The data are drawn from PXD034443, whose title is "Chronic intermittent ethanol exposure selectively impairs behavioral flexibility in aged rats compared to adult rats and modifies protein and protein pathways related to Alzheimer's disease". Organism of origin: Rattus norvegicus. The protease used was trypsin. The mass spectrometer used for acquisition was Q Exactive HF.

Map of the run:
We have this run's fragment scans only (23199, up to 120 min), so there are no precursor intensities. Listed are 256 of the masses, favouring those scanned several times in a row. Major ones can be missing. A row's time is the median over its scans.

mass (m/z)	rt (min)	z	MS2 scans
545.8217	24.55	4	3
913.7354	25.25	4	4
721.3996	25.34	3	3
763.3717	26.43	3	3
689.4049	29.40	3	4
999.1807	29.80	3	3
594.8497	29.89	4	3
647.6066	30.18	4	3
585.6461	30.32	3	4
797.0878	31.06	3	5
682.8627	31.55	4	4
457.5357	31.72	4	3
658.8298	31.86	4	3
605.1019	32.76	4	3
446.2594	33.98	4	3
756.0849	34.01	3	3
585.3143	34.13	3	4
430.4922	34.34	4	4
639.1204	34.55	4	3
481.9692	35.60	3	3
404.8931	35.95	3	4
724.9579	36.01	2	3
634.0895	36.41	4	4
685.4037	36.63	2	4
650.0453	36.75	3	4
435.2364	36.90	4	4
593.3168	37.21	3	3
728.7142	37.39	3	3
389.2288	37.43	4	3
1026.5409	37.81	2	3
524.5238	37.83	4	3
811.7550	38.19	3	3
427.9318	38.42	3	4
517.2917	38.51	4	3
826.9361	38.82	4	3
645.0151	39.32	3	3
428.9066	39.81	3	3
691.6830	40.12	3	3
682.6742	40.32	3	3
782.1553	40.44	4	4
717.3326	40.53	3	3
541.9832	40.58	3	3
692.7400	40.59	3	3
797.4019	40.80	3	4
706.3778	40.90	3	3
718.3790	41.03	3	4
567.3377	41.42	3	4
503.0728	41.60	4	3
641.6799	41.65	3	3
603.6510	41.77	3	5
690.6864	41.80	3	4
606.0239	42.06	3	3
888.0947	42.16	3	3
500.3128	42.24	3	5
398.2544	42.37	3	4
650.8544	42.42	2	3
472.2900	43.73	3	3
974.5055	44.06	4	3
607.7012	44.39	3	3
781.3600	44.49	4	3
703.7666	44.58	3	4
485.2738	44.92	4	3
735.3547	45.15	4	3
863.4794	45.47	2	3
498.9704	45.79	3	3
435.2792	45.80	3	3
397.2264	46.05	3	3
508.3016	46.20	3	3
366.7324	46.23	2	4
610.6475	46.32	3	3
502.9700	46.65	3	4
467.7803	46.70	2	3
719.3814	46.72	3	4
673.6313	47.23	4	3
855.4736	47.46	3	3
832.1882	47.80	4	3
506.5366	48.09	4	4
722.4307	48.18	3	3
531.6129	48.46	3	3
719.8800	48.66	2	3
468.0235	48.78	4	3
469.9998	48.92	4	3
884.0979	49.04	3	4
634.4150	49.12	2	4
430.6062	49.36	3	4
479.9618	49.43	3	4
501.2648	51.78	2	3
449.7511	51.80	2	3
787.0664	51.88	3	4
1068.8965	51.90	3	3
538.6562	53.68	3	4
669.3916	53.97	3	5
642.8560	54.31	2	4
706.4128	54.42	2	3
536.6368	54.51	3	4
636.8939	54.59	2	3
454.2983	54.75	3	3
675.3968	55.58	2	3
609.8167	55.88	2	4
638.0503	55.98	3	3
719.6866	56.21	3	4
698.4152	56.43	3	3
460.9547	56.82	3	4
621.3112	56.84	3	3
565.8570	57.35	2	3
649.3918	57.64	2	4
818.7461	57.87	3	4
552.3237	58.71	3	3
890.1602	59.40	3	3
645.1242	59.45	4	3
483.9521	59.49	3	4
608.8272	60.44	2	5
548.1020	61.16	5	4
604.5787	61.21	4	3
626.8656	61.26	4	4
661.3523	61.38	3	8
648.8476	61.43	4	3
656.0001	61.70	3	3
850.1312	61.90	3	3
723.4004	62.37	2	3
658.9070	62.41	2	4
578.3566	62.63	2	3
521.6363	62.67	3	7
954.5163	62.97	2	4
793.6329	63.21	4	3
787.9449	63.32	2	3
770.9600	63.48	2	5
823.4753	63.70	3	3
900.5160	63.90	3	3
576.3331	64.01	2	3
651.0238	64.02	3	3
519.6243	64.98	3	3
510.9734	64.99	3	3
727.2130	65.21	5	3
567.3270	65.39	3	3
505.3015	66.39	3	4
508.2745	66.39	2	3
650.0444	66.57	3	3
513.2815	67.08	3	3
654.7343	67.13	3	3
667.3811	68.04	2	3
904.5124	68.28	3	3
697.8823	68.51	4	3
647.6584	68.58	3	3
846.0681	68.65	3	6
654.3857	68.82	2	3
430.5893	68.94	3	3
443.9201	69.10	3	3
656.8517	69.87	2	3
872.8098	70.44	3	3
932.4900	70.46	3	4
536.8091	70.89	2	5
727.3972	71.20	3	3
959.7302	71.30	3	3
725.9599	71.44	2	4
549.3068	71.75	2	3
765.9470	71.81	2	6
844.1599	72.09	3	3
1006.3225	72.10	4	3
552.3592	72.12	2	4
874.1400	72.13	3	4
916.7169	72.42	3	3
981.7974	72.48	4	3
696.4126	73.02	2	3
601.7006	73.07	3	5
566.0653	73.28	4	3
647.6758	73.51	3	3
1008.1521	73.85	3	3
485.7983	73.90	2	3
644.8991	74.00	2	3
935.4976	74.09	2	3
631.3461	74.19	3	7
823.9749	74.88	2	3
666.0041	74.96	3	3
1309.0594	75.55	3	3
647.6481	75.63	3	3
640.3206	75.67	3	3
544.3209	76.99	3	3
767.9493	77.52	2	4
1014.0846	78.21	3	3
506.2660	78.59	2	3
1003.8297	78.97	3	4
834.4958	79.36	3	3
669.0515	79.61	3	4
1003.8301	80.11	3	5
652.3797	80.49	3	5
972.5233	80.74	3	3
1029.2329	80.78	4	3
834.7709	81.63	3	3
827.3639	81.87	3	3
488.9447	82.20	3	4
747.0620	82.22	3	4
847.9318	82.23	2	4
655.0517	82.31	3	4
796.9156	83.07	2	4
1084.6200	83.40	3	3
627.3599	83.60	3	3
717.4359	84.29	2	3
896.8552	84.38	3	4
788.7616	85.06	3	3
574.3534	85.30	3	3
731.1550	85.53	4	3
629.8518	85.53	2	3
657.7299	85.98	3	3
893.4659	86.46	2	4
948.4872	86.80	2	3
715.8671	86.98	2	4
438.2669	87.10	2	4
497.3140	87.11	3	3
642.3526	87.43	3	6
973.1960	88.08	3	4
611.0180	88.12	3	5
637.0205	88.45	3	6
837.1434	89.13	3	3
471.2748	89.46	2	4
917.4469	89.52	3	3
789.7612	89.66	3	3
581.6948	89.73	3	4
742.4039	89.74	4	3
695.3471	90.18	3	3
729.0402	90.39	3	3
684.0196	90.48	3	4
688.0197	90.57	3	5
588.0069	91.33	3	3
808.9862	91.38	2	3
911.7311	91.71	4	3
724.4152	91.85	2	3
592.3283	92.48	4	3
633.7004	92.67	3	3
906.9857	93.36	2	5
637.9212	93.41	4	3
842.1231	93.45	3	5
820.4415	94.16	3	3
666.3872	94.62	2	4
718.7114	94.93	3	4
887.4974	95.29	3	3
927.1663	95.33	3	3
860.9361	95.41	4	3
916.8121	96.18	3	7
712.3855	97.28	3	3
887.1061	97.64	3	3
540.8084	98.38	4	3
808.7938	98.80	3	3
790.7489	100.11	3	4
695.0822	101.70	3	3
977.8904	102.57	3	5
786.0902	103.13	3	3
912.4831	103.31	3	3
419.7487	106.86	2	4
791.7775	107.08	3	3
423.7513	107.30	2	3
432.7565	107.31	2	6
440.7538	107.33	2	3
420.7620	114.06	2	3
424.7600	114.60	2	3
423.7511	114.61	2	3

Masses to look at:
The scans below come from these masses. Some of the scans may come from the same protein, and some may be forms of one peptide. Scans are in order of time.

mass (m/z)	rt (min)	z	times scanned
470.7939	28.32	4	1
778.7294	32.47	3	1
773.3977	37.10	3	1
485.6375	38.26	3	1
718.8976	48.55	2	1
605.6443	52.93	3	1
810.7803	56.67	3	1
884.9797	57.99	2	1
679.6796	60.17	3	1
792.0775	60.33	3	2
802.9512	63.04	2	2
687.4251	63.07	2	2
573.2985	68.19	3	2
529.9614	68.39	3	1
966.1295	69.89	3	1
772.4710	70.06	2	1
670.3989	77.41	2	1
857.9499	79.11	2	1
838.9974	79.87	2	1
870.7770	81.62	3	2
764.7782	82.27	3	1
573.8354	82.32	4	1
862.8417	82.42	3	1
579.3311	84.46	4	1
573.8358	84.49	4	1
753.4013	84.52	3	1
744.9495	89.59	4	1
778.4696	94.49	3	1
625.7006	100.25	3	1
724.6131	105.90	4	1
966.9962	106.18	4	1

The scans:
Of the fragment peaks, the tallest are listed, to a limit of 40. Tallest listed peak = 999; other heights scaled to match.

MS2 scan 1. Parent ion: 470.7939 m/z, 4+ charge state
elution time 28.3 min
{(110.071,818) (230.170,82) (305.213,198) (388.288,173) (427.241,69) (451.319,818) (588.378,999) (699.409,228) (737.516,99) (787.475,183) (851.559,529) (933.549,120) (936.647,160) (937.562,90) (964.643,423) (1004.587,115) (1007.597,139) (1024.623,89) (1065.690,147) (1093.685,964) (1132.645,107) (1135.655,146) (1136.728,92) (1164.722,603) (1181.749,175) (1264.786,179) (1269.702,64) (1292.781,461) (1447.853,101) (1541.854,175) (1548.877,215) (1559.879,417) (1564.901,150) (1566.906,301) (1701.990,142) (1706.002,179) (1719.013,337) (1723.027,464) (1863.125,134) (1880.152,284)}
Leading candidate: (tmtpro)-K(tmtpro)NLEAQHK(tmtpro) 99%
Protein: Septin-7 (Septin7, Q9WVC0)
Fragment assignments: 110.071: Imm-H, 305.213: tag ion, 451.319: y1, 588.378: y2, 699.409: y3-17, 737.516: b1, 787.475: y4, 851.559: b2, 936.647: a3, 964.643: b3, 1065.690: a4, 1093.685: b4, 1136.728: a5, 1164.722: b5, 1264.786: a6, 1292.781: b6, 1880.152: precursor

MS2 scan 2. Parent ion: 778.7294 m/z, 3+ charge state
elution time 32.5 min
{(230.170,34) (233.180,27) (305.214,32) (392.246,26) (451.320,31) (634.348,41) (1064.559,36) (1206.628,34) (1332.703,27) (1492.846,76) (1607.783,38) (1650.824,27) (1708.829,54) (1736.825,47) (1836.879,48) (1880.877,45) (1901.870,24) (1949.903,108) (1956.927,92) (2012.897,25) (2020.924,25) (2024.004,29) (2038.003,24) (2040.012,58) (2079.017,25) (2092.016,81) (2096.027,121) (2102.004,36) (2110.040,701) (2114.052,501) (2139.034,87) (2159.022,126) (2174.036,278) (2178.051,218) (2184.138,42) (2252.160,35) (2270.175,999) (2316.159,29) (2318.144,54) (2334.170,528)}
Leading candidate: (tmtpro)-SNGALSTEEREEEM(ox)K(tmtpro) 90%
Protein: ELKS/Rab6-interacting/CAST family member 1 (Erc1, Q811U3)
Fragment assignments: 305.214: tag ion, 392.246: b1, 451.320: y1, 634.348: b4, 1064.559: b8, 1206.628: y7-64, 1607.783: b12, 1708.829: a13, 1736.825: b13, 2334.170: precursor

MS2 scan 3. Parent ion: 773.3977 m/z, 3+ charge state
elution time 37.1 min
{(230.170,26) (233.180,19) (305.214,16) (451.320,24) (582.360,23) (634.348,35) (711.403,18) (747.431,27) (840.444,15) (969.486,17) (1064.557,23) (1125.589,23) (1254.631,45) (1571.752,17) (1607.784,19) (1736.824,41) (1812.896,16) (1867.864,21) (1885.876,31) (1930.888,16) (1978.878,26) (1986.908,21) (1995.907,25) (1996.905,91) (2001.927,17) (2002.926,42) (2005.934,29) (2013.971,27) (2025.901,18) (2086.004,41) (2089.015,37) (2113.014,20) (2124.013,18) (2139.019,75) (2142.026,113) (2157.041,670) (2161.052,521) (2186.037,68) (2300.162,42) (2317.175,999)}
Compared with scan 2, this peptide measures about 16.00 Da lighter. Recurring here: that scan's b4, b8, b12, b13 and y1.
Leading candidate: (tmtpro)-SNGALSTEEREEEMK(tmtpro) 90%
Protein: ELKS/Rab6-interacting/CAST family member 1 (Erc1, Q811U3)
Fragment assignments: 305.214: tag ion, 451.320: y1, 582.360: y2, 634.348: b4, 711.403: y3, 747.431: b5, 840.444: y4, 969.486: y5, 1064.557: b8, 1125.589: y6, 1254.631: y7, 1571.752: y10, 1607.784: b12, 1736.824: b13, 1812.896: y13, 1867.864: b14

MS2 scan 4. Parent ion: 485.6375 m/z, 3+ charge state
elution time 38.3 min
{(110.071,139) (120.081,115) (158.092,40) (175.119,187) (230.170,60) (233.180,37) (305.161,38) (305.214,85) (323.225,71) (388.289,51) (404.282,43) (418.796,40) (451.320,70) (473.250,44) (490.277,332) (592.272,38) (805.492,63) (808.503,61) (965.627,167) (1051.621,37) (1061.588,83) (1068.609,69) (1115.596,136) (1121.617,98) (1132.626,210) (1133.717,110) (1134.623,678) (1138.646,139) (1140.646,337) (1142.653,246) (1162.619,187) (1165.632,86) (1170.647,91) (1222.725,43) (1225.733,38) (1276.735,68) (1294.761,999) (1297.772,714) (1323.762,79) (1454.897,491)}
Leading candidate: (tmtpro)-VK(tmtpro)EPAFR 99%
Protein: Small vasohibin-binding protein (Svbp, Q4KLG3)
Fragment assignments: 120.081: Imm-F, 158.092: y1-17, 175.119: y1, 305.161: y2-17, 305.214: tag ion, 404.282: b1, 418.796: b2^2+, 473.250: y4-17, 490.277: y4, 965.627: b3, 1051.621: y6, 1133.717: b5, 1454.897: precursor

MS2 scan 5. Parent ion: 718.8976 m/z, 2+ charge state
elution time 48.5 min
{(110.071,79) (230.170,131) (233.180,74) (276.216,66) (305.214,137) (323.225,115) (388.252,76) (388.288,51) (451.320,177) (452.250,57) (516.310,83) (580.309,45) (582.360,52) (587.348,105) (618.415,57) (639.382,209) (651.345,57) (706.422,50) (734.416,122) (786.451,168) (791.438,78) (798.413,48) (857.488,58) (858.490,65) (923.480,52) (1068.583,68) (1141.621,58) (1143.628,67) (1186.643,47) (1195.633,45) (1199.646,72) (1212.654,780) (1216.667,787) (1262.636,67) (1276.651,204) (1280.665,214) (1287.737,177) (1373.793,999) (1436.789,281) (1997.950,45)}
Leading candidate: (tmtpro)-M(ox)QAFGMK(tmtpro) 90%
Protein: D-3-phosphoglycerate dehydrogenase (Phgdh, O08651)
Fragment assignments: 305.214: tag ion, 451.320: y1, 452.250: b1, 516.310: b2-64, 580.309: b2, 582.360: y2, 587.348: b3-64, 639.382: y3, 651.345: b3, 734.416: b4-64, 786.451: y4, 791.438: b5-64, 798.413: b4, 857.488: y5, 1436.789: precursor

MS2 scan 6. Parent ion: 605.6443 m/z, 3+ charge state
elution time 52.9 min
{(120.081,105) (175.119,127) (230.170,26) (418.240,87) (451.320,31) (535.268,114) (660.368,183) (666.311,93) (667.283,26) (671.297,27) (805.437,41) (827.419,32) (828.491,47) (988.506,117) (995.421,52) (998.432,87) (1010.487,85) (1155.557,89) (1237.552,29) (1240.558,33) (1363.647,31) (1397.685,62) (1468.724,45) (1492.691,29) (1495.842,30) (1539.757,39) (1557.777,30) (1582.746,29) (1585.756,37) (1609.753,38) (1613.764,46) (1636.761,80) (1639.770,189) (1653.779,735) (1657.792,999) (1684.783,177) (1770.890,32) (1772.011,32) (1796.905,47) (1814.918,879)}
Leading candidate: (tmtpro)-AGTGVDNVDLEAATR, carrying a sodium ion in place of a proton (+21.982 Da) at an undetermined site 40%; or none of these 60%
Protein: D-3-phosphoglycerate dehydrogenase (Phgdh, O08651), if the peptide is right
Fragment assignments: 175.119: y1, 418.240: y4, 660.368: y6, 827.419: b6, 988.506: y9, 1155.557: b9, 1397.685: b11, 1468.724: b12, 1539.757: b13, 1814.918: precursor

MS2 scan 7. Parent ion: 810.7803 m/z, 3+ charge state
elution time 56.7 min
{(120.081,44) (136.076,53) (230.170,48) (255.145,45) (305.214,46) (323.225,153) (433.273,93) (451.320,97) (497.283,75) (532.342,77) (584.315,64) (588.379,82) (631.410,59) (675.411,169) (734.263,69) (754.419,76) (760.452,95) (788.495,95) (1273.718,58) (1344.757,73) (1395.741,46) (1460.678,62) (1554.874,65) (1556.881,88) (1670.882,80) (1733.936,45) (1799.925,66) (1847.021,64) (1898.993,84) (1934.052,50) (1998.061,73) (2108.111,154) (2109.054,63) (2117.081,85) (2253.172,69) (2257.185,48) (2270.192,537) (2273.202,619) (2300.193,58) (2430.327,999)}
Leading candidate: (tmtpro)-QLETFHPTFK(tmtpro)SHGHR 50%; or none of these 50%
Protein: DNA polymerase theta (Polq, D4A628), if the peptide is right
Fragment assignments: 120.081: Imm-F, 305.214: tag ion, 433.273: b1, 675.411: b3, 754.419: y10^2+, 1273.718: y8, 1998.061: y14

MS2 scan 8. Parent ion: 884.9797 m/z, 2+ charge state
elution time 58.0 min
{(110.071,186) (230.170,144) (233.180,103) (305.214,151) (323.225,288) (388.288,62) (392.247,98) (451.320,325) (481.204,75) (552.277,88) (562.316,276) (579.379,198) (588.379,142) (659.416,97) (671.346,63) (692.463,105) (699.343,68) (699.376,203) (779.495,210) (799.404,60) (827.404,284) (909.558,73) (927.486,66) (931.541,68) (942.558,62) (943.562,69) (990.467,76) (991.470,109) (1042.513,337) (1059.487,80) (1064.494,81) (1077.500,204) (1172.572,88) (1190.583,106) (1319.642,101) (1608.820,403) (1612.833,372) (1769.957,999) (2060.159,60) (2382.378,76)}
Leading candidate: (tmtpro)-SC(cam)FQYSIQK(tmtpro) 99%
Protein: Isocitrate dehydrogenase [NADP], mitochondrial (Idh2, P56574)
Fragment assignments: 305.214: tag ion, 392.247: b1, 451.320: y1, 552.277: b2, 579.379: y2, 671.346: a3, 692.463: y3, 699.343: b3, 779.495: y4, 799.404: a4, 827.404: b4, 942.558: y5, 943.562: y5 13C, 990.467: b5, 1059.487: b6-18, 1077.500: b6, 1172.572: b7-18, 1190.583: b7

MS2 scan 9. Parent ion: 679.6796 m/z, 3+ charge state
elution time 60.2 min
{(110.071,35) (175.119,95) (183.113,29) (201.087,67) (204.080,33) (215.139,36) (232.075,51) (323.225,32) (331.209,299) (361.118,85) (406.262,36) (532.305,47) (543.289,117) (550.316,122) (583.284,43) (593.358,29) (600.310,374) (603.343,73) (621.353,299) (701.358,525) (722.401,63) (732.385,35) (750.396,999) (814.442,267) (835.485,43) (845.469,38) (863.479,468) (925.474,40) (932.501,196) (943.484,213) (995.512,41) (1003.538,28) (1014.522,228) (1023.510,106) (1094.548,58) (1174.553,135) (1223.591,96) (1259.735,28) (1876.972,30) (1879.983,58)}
Leading candidate: (tmtpro)-TGSAELC(cam)AEITGPDGVR 99%
Protein: a variant or close relative of Tripartite motif-containing protein 3 (Trim3, O70277)
Fragment assignments: 175.119: y1, 201.087: int. AE, 204.080: int. C(cam)A-28, 215.139: int. IT, 232.075: int. C(cam)A, 331.209: y3, 361.118: int. C(cam)AE, 406.262: b1, 532.305: b3-18, 543.289: y5, 550.316: b3, 583.284: y6-17, 593.358: a4, 600.310: y6, 603.343: b4-18, 621.353: b4, 701.358: y7, 722.401: a5, 732.385: b5-18, 750.396: b5, 814.442: y8, 835.485: a6, 845.469: b6-18, 863.479: b6, 925.474: y9-18, 943.484: y9, 995.512: a7, 1014.522: y10, 1023.510: b7, 1094.548: b8, 1174.553: y11, 1223.591: b9

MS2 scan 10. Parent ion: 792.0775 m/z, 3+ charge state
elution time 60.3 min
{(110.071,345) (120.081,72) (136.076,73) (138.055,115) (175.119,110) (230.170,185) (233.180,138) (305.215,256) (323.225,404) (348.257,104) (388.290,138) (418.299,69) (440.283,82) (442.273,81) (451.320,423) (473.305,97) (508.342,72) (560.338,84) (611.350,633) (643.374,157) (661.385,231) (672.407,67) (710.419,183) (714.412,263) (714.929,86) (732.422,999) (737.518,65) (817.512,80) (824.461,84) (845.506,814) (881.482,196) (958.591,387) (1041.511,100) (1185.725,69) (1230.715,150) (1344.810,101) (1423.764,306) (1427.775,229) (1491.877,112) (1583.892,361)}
Leading candidate: (tmtpro)-PASTAILC(cam)NTC(cam)GNVC(cam)K(tmtpro) 99%
Protein: Actin binding LIM protein family, member 2 (Ablim2, A0ABK0LSX6)
Fragment assignments: 305.215: tag ion, 451.320: y1, 473.305: b2, 560.338: b3, 611.350: y2, 643.374: b4-18, 661.385: b4, 710.419: y3, 714.412: b5-18, 732.422: b5, 817.512: a6, 824.461: y4, 845.506: b6, 881.482: y5, 958.591: b7, 1041.511: y6

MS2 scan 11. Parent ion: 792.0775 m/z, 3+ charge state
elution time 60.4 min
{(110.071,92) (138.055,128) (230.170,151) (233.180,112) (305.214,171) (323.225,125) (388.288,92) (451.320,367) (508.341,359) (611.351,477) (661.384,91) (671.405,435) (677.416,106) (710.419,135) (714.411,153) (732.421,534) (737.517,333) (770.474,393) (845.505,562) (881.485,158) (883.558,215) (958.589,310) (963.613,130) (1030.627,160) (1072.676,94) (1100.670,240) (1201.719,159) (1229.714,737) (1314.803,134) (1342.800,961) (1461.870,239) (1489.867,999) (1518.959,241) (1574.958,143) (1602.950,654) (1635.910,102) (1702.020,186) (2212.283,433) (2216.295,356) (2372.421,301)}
The same precursor as scan 10 and at about the same time. The peaks in common include that scan's b4, b5, b6, b7, y1, y2, y3 and y5.
Leading candidate: (tmtpro)-PASTAILC(cam)NTC(cam)GNVC(cam)K(tmtpro) 99%
Protein: Actin binding LIM protein family, member 2 (Ablim2, A0ABK0LSX6)
Fragment assignments: 305.214: tag ion, 451.320: y1, 611.351: y2, 661.384: b4, 710.419: y3, 714.411: b5-18, 732.421: b5, 845.505: b6, 881.485: y5, 958.589: b7

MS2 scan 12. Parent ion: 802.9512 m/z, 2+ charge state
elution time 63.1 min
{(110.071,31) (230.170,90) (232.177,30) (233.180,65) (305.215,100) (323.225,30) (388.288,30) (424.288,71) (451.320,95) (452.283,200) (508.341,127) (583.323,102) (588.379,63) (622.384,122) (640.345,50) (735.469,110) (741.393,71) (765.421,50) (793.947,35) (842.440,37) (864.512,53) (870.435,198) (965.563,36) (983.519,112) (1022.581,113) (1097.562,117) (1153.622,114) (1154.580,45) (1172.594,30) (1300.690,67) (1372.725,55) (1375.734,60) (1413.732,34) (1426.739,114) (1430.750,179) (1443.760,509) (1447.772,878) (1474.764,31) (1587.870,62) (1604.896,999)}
Leading candidate: (tmtpro)-FMGTELNGK(tmtpro) 99%
Protein: D-3-phosphoglycerate dehydrogenase (Phgdh, O08651)
Fragment assignments: 305.215: tag ion, 424.288: a1, 451.320: y1, 452.283: b1, 508.341: y2, 583.323: b2, 622.384: y3, 640.345: b3, 735.469: y4, 741.393: b4, 793.947: precursor-18^2+, 842.440: a5, 864.512: y5, 870.435: b5, 965.563: y6, 983.519: b6, 1022.581: y7, 1097.562: b7, 1153.622: y8, 1154.580: b8, 1604.896: precursor

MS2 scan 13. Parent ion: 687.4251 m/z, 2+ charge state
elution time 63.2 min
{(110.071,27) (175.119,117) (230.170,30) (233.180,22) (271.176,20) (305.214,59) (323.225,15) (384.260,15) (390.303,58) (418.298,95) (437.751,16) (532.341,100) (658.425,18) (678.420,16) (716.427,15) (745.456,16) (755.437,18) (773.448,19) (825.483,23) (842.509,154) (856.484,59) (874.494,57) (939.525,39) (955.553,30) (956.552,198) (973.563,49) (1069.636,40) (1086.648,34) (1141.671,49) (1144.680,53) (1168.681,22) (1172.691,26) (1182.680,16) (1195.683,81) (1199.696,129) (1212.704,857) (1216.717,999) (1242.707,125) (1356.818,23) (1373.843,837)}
Leading candidate: (tmtpro)-INPSGTVLLR 99%
Protein: Alpha-galactosidase (Gla, A6IVG1)
Fragment assignments: 175.119: y1, 271.176: y2-17, 305.214: tag ion, 384.260: y3-17, 390.303: a1, 418.298: b1, 532.341: b2, 658.425: y6, 678.420: precursor-18^2+, 716.427: b4, 745.456: y7, 755.437: b5-18, 773.448: b5, 825.483: y8-17, 842.509: y8, 856.484: b6-18, 874.494: b6, 939.525: y9-17, 955.553: b7-18, 956.552: y9, 973.563: b7, 1086.648: b8, 1373.843: precursor

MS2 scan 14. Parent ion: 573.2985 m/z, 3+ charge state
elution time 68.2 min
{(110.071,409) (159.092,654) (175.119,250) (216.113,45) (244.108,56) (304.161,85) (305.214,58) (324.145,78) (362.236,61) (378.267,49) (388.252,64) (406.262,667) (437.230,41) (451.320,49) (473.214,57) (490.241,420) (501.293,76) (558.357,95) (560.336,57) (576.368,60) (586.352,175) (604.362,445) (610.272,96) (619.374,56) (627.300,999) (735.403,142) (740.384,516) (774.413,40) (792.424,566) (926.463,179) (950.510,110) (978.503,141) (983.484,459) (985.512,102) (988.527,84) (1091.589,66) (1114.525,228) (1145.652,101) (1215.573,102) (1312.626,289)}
Leading candidate: (tmtpro)-TPTMGWLHWER 99%
Protein: Alpha-galactosidase (Gla, A6IVG1)
Fragment assignments: 110.071: Imm-H, 159.092: Imm-W, 175.119: y1, 216.113: int. GW-28, 244.108: int. GW, 304.161: y2, 305.214: tag ion, 324.145: int. HW, 378.267: a1, 406.262: b1, 437.230: int. WLH, 473.214: y3-17, 490.241: y3, 576.368: a3, 586.352: b3-18, 604.362: b3, 610.272: y4-17, 627.300: y4, 735.403: b4, 740.384: y5, 774.413: b5-18, 792.424: b5, 926.463: y6, 950.510: a6, 978.503: b6, 983.484: y7, 1091.589: b7, 1114.525: y8, 1215.573: y9, 1312.626: y10

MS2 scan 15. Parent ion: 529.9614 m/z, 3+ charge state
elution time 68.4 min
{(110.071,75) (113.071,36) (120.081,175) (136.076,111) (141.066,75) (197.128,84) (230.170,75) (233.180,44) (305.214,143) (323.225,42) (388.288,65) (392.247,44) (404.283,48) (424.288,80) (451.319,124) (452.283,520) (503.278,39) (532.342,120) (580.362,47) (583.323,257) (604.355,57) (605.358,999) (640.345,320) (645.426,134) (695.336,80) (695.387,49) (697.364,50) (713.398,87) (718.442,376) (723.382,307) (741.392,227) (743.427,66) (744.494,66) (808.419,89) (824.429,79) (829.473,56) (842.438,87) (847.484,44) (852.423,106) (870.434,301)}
Compared with scan 12, the neutral mass is about 17.03 Da lighter. The peaks in common include scan 12's b1, b2, b3, b4, b5 and y1. Shifted by that mass: scan 12's y3 to 605.358, y4 to 718.442, y5 to 847.484.
Leading candidate: (tmtpro)-FMGTELN(-nh3)GK(tmtpro) 75%; or none of these 25%
Protein: D-3-phosphoglycerate dehydrogenase (Phgdh, O08651), if the peptide is right
Fragment assignments: 120.081: Imm-F, 305.214: tag ion, 424.288: a1, 451.319: y1, 452.283: b1, 503.278: y7^2+, 583.323: b2, 605.358: y3, 640.345: b3, 713.398: a4, 718.442: y4, 723.382: b4-18, 741.392: b4, 829.473: y5-18, 842.438: a5, 847.484: y5, 852.423: b5-18, 870.434: b5

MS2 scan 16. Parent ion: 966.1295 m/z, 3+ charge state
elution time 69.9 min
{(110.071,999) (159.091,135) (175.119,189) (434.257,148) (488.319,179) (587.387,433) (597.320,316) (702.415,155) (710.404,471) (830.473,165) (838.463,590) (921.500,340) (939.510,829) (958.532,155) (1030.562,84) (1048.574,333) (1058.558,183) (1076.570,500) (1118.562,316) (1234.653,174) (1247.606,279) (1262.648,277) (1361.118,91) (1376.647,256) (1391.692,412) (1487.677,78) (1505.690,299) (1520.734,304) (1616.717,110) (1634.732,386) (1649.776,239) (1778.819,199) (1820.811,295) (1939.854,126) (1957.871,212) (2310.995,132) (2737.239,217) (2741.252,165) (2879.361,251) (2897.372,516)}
Leading candidate: (tmtpro)-EYLQTHWEEEEC(cam)QQDVSLLR 99%
Protein: Enolase-phosphatase E1 (Enoph1, Q5PPH0)
Fragment assignments: 110.071: Imm-H, 159.091: Imm-W, 175.119: y1, 434.257: b1, 488.319: y4, 587.387: y5, 597.320: b2, 702.415: y6, 710.404: b3, 830.473: y7, 838.463: b4, 921.500: b5-18, 939.510: b5, 958.532: y8, 1048.574: a6, 1058.558: b6-18, 1076.570: b6, 1118.562: y9, 1234.653: a7, 1247.606: y10, 1262.648: b7, 1376.647: y11, 1391.692: b8, 1487.677: y12-18, 1505.690: y12, 1520.734: b9, 1616.717: y13-18, 1634.732: y13, 1649.776: b10, 1778.819: b11, 1820.811: y14, 1939.854: y15-18, 1957.871: y15

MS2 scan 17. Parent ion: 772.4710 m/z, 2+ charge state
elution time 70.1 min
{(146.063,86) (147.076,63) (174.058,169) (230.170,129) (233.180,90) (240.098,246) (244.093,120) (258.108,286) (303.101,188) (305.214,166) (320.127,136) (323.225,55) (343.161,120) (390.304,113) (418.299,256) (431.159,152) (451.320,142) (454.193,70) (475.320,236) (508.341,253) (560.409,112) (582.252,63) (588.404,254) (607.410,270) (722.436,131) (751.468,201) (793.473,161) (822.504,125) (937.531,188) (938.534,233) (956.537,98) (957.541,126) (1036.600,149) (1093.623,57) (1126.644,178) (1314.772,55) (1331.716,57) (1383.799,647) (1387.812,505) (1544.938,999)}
Leading candidate: (tmtpro)-LGIYADVGK(tmtpro) 99%
Protein: Alpha-galactosidase (Gla, A6IVG1)
Fragment assignments: 305.214: tag ion, 343.161: int. ADVG, 390.304: a1, 418.299: b1, 451.320: y1, 475.320: b2, 508.341: y2, 560.409: a3, 588.404: b3, 607.410: y3, 722.436: y4, 751.468: b4, 793.473: y5, 822.504: b5, 937.531: b6, 938.534: y6-18, 956.537: y6, 1036.600: b7, 1093.623: b8, 1126.644: y8

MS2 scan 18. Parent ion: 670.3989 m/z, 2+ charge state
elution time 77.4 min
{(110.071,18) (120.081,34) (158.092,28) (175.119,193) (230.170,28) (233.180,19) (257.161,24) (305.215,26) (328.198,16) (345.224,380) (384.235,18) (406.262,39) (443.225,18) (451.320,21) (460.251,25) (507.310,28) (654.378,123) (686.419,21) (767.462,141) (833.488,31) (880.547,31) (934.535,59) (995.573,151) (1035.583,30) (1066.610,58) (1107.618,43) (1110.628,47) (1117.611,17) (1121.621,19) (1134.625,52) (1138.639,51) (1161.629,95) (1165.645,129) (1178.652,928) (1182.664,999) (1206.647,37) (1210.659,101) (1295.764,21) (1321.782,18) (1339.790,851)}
Leading candidate: (tmtpro)-TTFLLDAVR 99%
Protein: Ran-binding protein 6 (Ranbp6, D4A634)
Fragment assignments: 120.081: Imm-F, 158.092: y1-17, 175.119: y1, 257.161: y2-17, 305.215: tag ion, 328.198: y3-17, 345.224: y3, 406.262: b1, 443.225: y4-17, 460.251: y4, 507.310: b2, 654.378: b3, 686.419: y6, 767.462: b4, 833.488: y7, 880.547: b5, 934.535: y8, 995.573: b6, 1066.610: b7, 1339.790: precursor

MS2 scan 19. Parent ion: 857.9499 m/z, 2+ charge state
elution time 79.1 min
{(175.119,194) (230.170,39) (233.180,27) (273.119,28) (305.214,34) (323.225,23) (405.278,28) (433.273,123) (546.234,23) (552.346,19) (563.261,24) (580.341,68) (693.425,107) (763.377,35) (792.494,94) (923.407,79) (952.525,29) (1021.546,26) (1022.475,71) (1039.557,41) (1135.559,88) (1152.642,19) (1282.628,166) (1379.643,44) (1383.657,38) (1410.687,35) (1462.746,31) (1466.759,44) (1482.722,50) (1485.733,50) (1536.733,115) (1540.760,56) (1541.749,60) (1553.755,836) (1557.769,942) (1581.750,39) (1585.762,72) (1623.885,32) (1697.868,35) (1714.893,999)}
Leading candidate: (tmtpro)-QFLVC(cam)SIC(cam)LDR 99%
Protein: Tripartite motif-containing protein 3 (Trim3, O70277)
Fragment assignments: 175.119: y1, 273.119: y2-17, 305.214: tag ion, 405.278: a1, 433.273: b1, 546.234: y4-17, 552.346: a2, 563.261: y4, 580.341: b2, 693.425: b3, 763.377: y6, 792.494: b4, 923.407: y7, 952.525: b5, 1021.546: b6-18, 1022.475: y8, 1039.557: b6, 1135.559: y9, 1152.642: b7, 1282.628: y10, 1714.893: precursor

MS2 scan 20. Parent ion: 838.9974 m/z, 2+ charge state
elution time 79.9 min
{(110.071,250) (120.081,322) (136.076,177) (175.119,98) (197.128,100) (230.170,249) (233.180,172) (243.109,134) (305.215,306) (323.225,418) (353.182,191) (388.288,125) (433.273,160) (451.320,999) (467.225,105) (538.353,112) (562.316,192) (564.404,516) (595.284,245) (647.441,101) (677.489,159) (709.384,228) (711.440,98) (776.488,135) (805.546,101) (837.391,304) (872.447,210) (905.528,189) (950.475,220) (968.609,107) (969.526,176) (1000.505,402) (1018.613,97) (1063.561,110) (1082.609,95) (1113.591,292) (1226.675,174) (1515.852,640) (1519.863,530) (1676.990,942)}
Leading candidate: (tmtpro)-QEFYQLLK(tmtpro) 99%
Protein: Ran-binding protein 6 (Ranbp6, D4A634)
Fragment assignments: 120.081: Imm-F, 136.076: Imm-Y, 305.215: tag ion, 433.273: b1, 451.320: y1, 562.316: b2, 564.404: y2, 677.489: y3, 709.384: b3, 805.546: y4, 872.447: b4, 968.609: y5, 1000.505: b5, 1113.591: b6, 1226.675: b7, 1676.990: precursor

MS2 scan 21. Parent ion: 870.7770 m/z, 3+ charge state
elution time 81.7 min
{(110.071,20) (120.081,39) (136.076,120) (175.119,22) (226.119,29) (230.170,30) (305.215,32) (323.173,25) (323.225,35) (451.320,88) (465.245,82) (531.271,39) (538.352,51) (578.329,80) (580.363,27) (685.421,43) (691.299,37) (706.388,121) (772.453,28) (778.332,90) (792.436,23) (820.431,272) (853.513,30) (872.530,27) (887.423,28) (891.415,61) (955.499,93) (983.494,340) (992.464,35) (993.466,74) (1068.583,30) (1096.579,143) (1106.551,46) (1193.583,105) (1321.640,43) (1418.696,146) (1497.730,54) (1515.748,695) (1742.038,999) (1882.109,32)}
Leading candidate: (tmtpro)-C(cam)LQNYIPPQSLTLSC(cam)PVC(cam)R 99%
Protein: Tripartite motif-containing protein 3 (Trim3, O70277)
Fragment assignments: 136.076: Imm-Y, 175.119: y1, 305.215: tag ion, 323.173: int. PPQ, 465.245: b1, 531.271: y4, 578.329: b2, 691.299: y5, 706.388: b3, 778.332: y6, 792.436: a4, 820.431: b4, 891.415: y7, 955.499: a5, 983.494: b5, 992.464: y8, 1068.583: a6, 1096.579: b6, 1497.730: y13-17

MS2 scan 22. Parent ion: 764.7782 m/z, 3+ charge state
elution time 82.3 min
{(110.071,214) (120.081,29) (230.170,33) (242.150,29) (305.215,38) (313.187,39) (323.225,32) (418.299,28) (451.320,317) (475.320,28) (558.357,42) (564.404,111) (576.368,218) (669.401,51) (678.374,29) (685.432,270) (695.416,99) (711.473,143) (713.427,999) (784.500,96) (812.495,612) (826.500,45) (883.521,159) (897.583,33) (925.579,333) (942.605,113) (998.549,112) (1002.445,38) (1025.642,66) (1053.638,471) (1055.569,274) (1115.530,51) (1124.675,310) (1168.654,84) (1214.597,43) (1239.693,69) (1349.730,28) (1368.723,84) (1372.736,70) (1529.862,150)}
Leading candidate: (tmtpro)-LGTHVLQALGDGDFIK(tmtpro) 99%
Protein: Phosphoenolpyruvate carboxykinase [GTP], mitochondrial (Pck2, F1LQJ7)
Fragment assignments: 110.071: Imm-H, 120.081: Imm-F, 242.150: int. LQ, 305.215: tag ion, 313.187: int. LQA, 418.299: b1, 451.320: y1, 475.320: b2, 558.357: b3-18, 564.404: y2, 576.368: b3, 685.432: a4, 695.416: b4-18, 711.473: y3, 713.427: b4, 784.500: a5, 812.495: b5, 826.500: y4, 883.521: y5, 897.583: a6, 925.579: b6, 998.549: y6, 1025.642: a7, 1053.638: b7, 1055.569: y7, 1124.675: b8, 1168.654: y8, 1239.693: y9, 1349.730: y10-18

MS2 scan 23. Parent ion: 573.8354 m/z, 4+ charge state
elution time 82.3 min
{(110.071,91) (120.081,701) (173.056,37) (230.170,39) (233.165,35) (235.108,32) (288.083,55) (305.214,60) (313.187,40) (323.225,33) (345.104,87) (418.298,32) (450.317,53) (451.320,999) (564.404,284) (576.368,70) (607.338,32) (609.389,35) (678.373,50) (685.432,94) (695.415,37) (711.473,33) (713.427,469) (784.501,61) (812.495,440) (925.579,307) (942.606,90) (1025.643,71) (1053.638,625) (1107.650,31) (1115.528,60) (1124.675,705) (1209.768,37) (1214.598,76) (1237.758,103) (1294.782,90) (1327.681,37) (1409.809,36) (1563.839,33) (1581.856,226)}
The same neutral mass as scan 22, at another charge and at about the same time. Shared peaks include that scan's b4, b5, b6, b7, b8, y1, y2 and y3.
Leading candidate: (tmtpro)-LGTHVLQALGDGDFIK(tmtpro) 99%
Protein: Phosphoenolpyruvate carboxykinase [GTP], mitochondrial (Pck2, F1LQJ7)
Fragment assignments: 110.071: Imm-H, 120.081: Imm-F, 173.056: int. GD, 288.083: int. DGD, 305.214: tag ion, 313.187: int. LQA, 345.104: int. GDGD, 418.298: b1, 451.320: y1, 564.404: y2, 576.368: b3, 685.432: a4, 695.415: b4-18, 711.473: y3, 713.427: b4, 784.501: a5, 812.495: b5, 925.579: b6, 1025.643: a7, 1053.638: b7, 1107.650: b8-17, 1124.675: b8, 1209.768: a9, 1237.758: b9, 1294.782: b10, 1409.809: b11, 1563.839: b13-18, 1581.856: b13

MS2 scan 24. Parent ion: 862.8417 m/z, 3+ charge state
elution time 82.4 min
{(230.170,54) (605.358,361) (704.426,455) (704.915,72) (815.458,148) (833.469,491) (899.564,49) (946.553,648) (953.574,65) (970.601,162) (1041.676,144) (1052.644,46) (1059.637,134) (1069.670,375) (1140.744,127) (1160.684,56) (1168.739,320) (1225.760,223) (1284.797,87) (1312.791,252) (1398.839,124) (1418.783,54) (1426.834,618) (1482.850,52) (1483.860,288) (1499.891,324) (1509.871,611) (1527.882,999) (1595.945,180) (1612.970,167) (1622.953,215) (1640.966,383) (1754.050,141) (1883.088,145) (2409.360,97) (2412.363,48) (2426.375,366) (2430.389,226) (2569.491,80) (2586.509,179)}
Leading candidate: (tmtpro)-DRLPLAVVGSNTIIEVN(-nh3)GK(tmtpro) 75%; or none of these 25%
Protein: Septin-7 (Septin7, Q9WVC0), if the peptide is right
Fragment assignments: 605.358: y3, 704.426: y4, 704.915: b11-18^2+, 815.458: y5-18, 833.469: y5, 899.564: b5, 946.553: y6, 953.574: b6-17, 970.601: b6, 1041.676: a7, 1052.644: b7-17, 1059.637: y7, 1069.670: b7, 1140.744: a8, 1160.684: y8, 1168.739: b8, 1225.760: b9, 1284.797: a10, 1312.791: b10, 1398.839: a11, 1418.783: y11, 1426.834: b11, 1499.891: a12, 1509.871: b12-18, 1527.882: b12, 1612.970: a13, 1622.953: b13-18, 1640.966: b13, 1754.050: b14, 1883.088: b15, 2586.509: precursor

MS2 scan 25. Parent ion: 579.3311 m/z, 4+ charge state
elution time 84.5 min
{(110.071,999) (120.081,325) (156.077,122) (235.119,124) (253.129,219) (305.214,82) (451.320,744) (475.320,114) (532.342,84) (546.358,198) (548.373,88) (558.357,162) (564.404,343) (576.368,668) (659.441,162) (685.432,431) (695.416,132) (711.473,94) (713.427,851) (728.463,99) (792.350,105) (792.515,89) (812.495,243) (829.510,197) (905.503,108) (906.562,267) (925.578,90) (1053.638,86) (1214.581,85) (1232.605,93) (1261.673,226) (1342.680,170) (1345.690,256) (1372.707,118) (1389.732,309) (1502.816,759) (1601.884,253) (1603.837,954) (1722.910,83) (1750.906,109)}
Relative to scan 22, the neutral mass is about 21.98 Da heavier. Recurring here: that scan's b3, b4, b5, b6, b7, y1, y2 and y3. Moved by the same mass: scan 22's y9 to 1261.673.
Leading candidate: (tmtpro)-LGTHVLQALGDGDFIK(tmtpro) with a sodium ion in place of a proton (+21.982 Da); the site is not settled 90%
Protein: Phosphoenolpyruvate carboxykinase [GTP], mitochondrial (Pck2, F1LQJ7)
Fragment assignments: 110.071: Imm-H, 120.081: Imm-F, 305.214: tag ion, 451.320: y1, 475.320: b2, 548.373: a3, 558.357: b3-18, 564.404: y2, 576.368: b3, 685.432: a4, 695.416: b4-18, 711.473: y3, 713.427: b4, 812.495: b5, 925.578: b6, 1053.638: b7, 1261.673: y9, 1372.707: y10-17, 1389.732: y10, 1502.816: y11, 1601.884: y12, 1603.837: b13, 1722.910: a14, 1750.906: b14

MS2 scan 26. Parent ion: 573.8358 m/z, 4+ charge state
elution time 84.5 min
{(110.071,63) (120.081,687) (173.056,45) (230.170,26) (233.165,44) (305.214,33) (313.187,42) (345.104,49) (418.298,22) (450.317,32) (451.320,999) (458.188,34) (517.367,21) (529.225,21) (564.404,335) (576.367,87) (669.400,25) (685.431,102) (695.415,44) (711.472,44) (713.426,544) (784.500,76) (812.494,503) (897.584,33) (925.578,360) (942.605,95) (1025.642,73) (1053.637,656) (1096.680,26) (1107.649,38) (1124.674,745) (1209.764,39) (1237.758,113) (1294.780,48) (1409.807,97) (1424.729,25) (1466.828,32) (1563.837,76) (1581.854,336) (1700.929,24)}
Same neutral mass as scan 22, at another charge, but 2 min later. Shared peaks include that scan's b4, b5, b6, b7, b8, y1, y2 and y3.
Leading candidate: (tmtpro)-LGTHVLQALGDGDFIK(tmtpro) 99%
Protein: Phosphoenolpyruvate carboxykinase [GTP], mitochondrial (Pck2, F1LQJ7)
Fragment assignments: 110.071: Imm-H, 120.081: Imm-F, 173.056: int. GD, 305.214: tag ion, 313.187: int. LQA, 345.104: int. GDGD, 418.298: b1, 451.320: y1, 564.404: y2, 576.367: b3, 685.431: a4, 695.415: b4-18, 711.472: y3, 713.426: b4, 784.500: a5, 812.494: b5, 897.584: a6, 925.578: b6, 1025.642: a7, 1053.637: b7, 1096.680: a8, 1107.649: b8-17, 1124.674: b8, 1209.764: a9, 1237.758: b9, 1294.780: b10, 1409.807: b11, 1466.828: b12, 1563.837: b13-18, 1581.854: b13

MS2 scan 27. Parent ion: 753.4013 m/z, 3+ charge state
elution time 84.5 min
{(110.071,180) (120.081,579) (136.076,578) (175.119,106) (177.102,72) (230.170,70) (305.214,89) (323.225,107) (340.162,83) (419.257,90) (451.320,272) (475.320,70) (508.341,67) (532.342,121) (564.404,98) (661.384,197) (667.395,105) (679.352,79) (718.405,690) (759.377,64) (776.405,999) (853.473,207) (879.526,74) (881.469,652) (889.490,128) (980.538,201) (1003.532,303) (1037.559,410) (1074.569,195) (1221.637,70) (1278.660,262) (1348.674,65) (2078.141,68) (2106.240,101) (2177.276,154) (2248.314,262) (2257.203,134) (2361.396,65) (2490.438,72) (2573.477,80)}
Leading candidate: (tmtpro)-NLEGYVGFANLPNQVYR 99%
Protein: Septin-7 (Septin7, Q9WVC0)
Fragment assignments: 120.081: Imm-F, 136.076: Imm-Y, 175.119: y1, 305.214: tag ion, 340.162: int. PNQ, 419.257: b1, 532.342: b2, 661.384: b3, 679.352: y5, 718.405: b4, 759.377: y6-17, 776.405: y6, 853.473: a5, 881.469: b5, 889.490: y7, 980.538: b6, 1003.532: y8, 1037.559: b7, 1074.569: y9, 1221.637: y10, 1278.660: y11

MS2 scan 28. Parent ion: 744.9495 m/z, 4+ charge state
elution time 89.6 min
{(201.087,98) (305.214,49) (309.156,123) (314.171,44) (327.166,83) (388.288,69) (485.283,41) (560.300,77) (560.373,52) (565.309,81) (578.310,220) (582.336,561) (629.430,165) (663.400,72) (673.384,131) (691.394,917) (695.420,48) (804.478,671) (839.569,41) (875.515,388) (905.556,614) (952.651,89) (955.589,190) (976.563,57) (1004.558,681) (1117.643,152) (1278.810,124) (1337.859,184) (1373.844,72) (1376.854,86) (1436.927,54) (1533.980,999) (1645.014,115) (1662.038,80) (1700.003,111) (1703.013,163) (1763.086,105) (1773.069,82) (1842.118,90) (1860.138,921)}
Leading candidate: (tmtpro)-DASILAEIPTQPVK(tmtpro)PLIPPVNR 99%
Protein: Neuropilin and tolloid-like protein 1 (Neto1, D4AAD6)
Fragment assignments: 201.087: int. AE, 305.214: tag ion, 309.156: int. PTQ-18, 314.171: int. LAE, 327.166: int. PTQ, 485.283: y4, 560.300: b3-18, 565.309: y5-17, 578.310: b3, 582.336: y5, 629.430: int. PVK(tmtpro), 663.400: a4, 673.384: b4-18, 691.394: b4, 695.420: y6, 804.478: b5, 839.569: int. PVK(tmtpro)PL, 875.515: b6, 905.556: y8, 952.651: int. PVK(tmtpro)PLI, 955.589: int. PTQPVK(tmtpro), 976.563: a7, 1004.558: b7, 1117.643: b8, 1337.859: y9, 1436.927: y10, 1533.980: y11, 1645.014: y12-17, 1662.038: y12, 1763.086: y13, 1842.118: y14-18, 1860.138: y14

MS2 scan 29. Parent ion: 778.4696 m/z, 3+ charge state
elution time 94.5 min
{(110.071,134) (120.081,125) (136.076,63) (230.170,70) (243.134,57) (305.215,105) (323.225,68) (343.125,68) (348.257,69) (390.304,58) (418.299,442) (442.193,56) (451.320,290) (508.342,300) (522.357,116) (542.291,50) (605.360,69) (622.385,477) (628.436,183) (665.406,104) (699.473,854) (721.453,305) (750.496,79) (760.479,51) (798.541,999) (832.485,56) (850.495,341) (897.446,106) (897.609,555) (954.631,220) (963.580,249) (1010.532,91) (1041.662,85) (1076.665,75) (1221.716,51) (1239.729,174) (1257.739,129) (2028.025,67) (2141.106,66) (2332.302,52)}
Leading candidate: (tmtpro)-LPLAVVGSN(deam)TIIEVNGK(tmtpro) 95%
Protein: Septin-7 (Septin7, Q9WVC0)
Fragment assignments: 243.134: int. IE, 305.215: tag ion, 390.304: a1, 418.299: b1, 451.320: y1, 508.342: y2, 605.360: y3-17, 622.385: y3, 628.436: b3, 699.473: b4, 721.453: y4, 798.541: b5, 832.485: y5-18, 850.495: y5, 897.609: b6, 954.631: b7, 963.580: y6, 1041.662: b8, 1076.665: y7, 1239.729: b10-18, 1257.739: b10

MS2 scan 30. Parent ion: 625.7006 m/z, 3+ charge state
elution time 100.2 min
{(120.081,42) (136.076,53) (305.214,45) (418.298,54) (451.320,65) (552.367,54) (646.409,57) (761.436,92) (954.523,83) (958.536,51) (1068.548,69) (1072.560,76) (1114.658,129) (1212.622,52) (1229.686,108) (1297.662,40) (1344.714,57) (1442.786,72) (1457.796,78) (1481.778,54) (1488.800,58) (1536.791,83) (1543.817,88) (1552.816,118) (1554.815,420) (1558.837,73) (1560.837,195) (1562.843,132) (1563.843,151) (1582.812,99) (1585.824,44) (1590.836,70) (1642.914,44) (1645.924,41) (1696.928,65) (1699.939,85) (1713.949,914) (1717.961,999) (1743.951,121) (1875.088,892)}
Leading candidate: no confident match

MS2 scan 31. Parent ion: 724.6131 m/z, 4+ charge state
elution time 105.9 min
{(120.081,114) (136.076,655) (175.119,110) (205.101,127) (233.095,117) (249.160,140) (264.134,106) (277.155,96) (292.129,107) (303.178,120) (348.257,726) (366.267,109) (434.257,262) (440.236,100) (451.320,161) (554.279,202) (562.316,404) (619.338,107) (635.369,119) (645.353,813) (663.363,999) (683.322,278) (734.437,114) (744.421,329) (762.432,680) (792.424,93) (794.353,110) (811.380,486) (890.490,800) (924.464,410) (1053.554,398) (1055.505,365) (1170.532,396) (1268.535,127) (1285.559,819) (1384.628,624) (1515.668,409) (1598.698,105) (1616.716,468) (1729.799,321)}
Leading candidate: (tmtpro)-EQTVQYILTMVDDMLQENHQR 99%
Protein: V-type proton ATPase subunit H (Atp6v1h, A0A0G2K9J2)
Fragment assignments: 136.076: Imm-Y, 175.119: y1, 205.101: int. TM-28, 233.095: int. TM, 249.160: int. YI-28, 264.134: int. QY-28, 277.155: int. YI, 292.129: int. QY, 303.178: y2, 434.257: b1, 440.236: y3, 554.279: y4, 562.316: b2, 635.369: a3, 645.353: b3-18, 663.363: b3, 683.322: y5, 734.437: a4, 744.421: b4-18, 762.432: b4, 794.353: y6-17, 811.380: y6, 890.490: b5, 924.464: y7, 1053.554: b6, 1055.505: y8, 1170.532: y9, 1268.535: y10-17, 1285.559: y10, 1384.628: y11, 1515.668: y12, 1598.698: y13-18, 1616.716: y13, 1729.799: y14

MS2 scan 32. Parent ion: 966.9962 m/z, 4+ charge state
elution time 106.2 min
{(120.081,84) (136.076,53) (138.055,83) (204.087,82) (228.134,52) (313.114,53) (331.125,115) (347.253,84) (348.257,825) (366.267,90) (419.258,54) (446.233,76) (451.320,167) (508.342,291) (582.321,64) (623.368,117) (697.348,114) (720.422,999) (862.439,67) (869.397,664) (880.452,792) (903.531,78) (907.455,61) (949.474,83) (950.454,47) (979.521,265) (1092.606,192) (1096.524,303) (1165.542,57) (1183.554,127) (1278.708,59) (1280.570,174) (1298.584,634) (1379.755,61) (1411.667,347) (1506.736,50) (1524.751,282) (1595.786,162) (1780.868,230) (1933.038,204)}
Leading candidate: (tmtpro)-NYDGDVQSDILAQGFGSLGLMTSVLVC(cam)PDGK(tmtpro) 99%
Protein: Isocitrate dehydrogenase [NADP], mitochondrial (Idh2, P56574)
Fragment assignments: 120.081: Imm-F, 136.076: Imm-Y, 228.134: int. VQ, 313.114: int. QSD-18, 331.125: int. QSD, 419.258: b1, 451.320: y1, 508.342: y2, 582.321: b2, 623.368: y3, 697.348: b3, 720.422: y4, 862.439: y5-18, 869.397: b5, 880.452: y5, 950.454: b6-18, 979.521: y6, 1092.606: y7, 1096.524: b7, 1165.542: b8-18, 1183.554: b8, 1278.708: y9, 1280.570: b9-18, 1298.584: b9, 1379.755: y10, 1411.667: b10, 1506.736: b11-18, 1524.751: b11, 1595.786: b12, 1780.868: b14

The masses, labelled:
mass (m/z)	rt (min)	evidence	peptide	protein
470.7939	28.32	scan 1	(tmtpro)-K(tmtpro)NLEAQHK(tmtpro)	Septin7
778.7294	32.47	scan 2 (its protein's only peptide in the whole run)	(tmtpro)-SNGALSTEEREEEM(ox)K(tmtpro)	Erc1 (rests on one peptide)
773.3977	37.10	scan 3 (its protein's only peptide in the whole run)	(tmtpro)-SNGALSTEEREEEMK(tmtpro)	Erc1 (rests on one peptide)
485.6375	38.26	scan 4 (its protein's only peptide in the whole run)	(tmtpro)-VK(tmtpro)EPAFR	Svbp (rests on one peptide)
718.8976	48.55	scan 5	(tmtpro)-M(ox)QAFGMK(tmtpro)	Phgdh
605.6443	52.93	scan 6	(tmtpro)-AGTGVDNVDLEAATR + a sodium ion in place of a proton (+21.982 Da) (site open) (only a guess)	Phgdh, if the peptide is right
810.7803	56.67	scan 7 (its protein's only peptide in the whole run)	(tmtpro)-QLETFHPTFK(tmtpro)SHGHR (uncertain)	Polq, if the peptide is right (rests on one peptide)
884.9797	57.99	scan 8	(tmtpro)-SC(cam)FQYSIQK(tmtpro)	Idh2
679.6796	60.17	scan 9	(tmtpro)-TGSAELC(cam)AEITGPDGVR	a variant or close relative of Trim3
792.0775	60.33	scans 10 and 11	(tmtpro)-PASTAILC(cam)NTC(cam)GNVC(cam)K(tmtpro)	Ablim2
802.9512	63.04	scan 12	(tmtpro)-FMGTELNGK(tmtpro)	Phgdh
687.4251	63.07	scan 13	(tmtpro)-INPSGTVLLR	Gla
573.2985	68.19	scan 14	(tmtpro)-TPTMGWLHWER	Gla
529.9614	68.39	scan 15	(tmtpro)-FMGTELN(-nh3)GK(tmtpro) (uncertain)	Phgdh, if the peptide is right
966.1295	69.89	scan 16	(tmtpro)-EYLQTHWEEEEC(cam)QQDVSLLR	Enoph1
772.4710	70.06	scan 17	(tmtpro)-LGIYADVGK(tmtpro)	Gla
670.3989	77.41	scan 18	(tmtpro)-TTFLLDAVR	Ranbp6
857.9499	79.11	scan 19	(tmtpro)-QFLVC(cam)SIC(cam)LDR	Trim3
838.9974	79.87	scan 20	(tmtpro)-QEFYQLLK(tmtpro)	Ranbp6
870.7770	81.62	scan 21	(tmtpro)-C(cam)LQNYIPPQSLTLSC(cam)PVC(cam)R	Trim3
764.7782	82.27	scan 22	(tmtpro)-LGTHVLQALGDGDFIK(tmtpro)	Pck2
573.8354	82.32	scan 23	(tmtpro)-LGTHVLQALGDGDFIK(tmtpro)	Pck2
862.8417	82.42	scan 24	(tmtpro)-DRLPLAVVGSNTIIEVN(-nh3)GK(tmtpro) (uncertain)	Septin7, if the peptide is right
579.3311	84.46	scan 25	(tmtpro)-LGTHVLQALGDGDFIK(tmtpro) + a sodium ion in place of a proton (+21.982 Da) (site open)	Pck2
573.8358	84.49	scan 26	(tmtpro)-LGTHVLQALGDGDFIK(tmtpro)	Pck2
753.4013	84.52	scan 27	(tmtpro)-NLEGYVGFANLPNQVYR	Septin7
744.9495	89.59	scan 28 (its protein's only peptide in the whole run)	(tmtpro)-DASILAEIPTQPVK(tmtpro)PLIPPVNR	Neto1 (rests on one peptide)
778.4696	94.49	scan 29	(tmtpro)-LPLAVVGSN(deam)TIIEVNGK(tmtpro)	Septin7
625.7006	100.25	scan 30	unassigned	-
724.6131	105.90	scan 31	(tmtpro)-EQTVQYILTMVDDMLQENHQR	Atp6v1h
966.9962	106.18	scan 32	(tmtpro)-NYDGDVQSDILAQGFGSLGLMTSVLVC(cam)PDGK(tmtpro)	Idh2

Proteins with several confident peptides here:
- Scans 1, 27 and 29: 3 peptides of Septin-7 (Septin7, Q9WVC0). These scans cover residues 25-41, 243-259 and 387-394 of its 436 residues. Scan 24 may belong here too.
- Scans 5 and 12: 2 peptides of D-3-phosphoglycerate dehydrogenase (Phgdh, O08651). These scans cover residues 138-146 and 164-170 of its 533 residues. Scans 6 and 15 may belong here too.
- Scans 8 and 32: 2 peptides of Isocitrate dehydrogenase [NADP], mitochondrial (Idh2, P56574). These scans cover residues 234-242 and 310-340 of its 452 residues.
- Scans 9, 19 and 21: 3 peptides of Tripartite motif-containing protein 3 (Trim3, O70277) or of its close relatives.
- Scans 13, 14 and 17: 3 peptides of Alpha-galactosidase (Gla, A6IVG1). These scans cover residues 41-51, 133-141 and 409-418 of its 421 residues.
- Scans 18 and 20: 2 peptides of Ran-binding protein 6 (Ranbp6, D4A634). These scans cover residues 17-24 and 50-58 of its 1105 residues.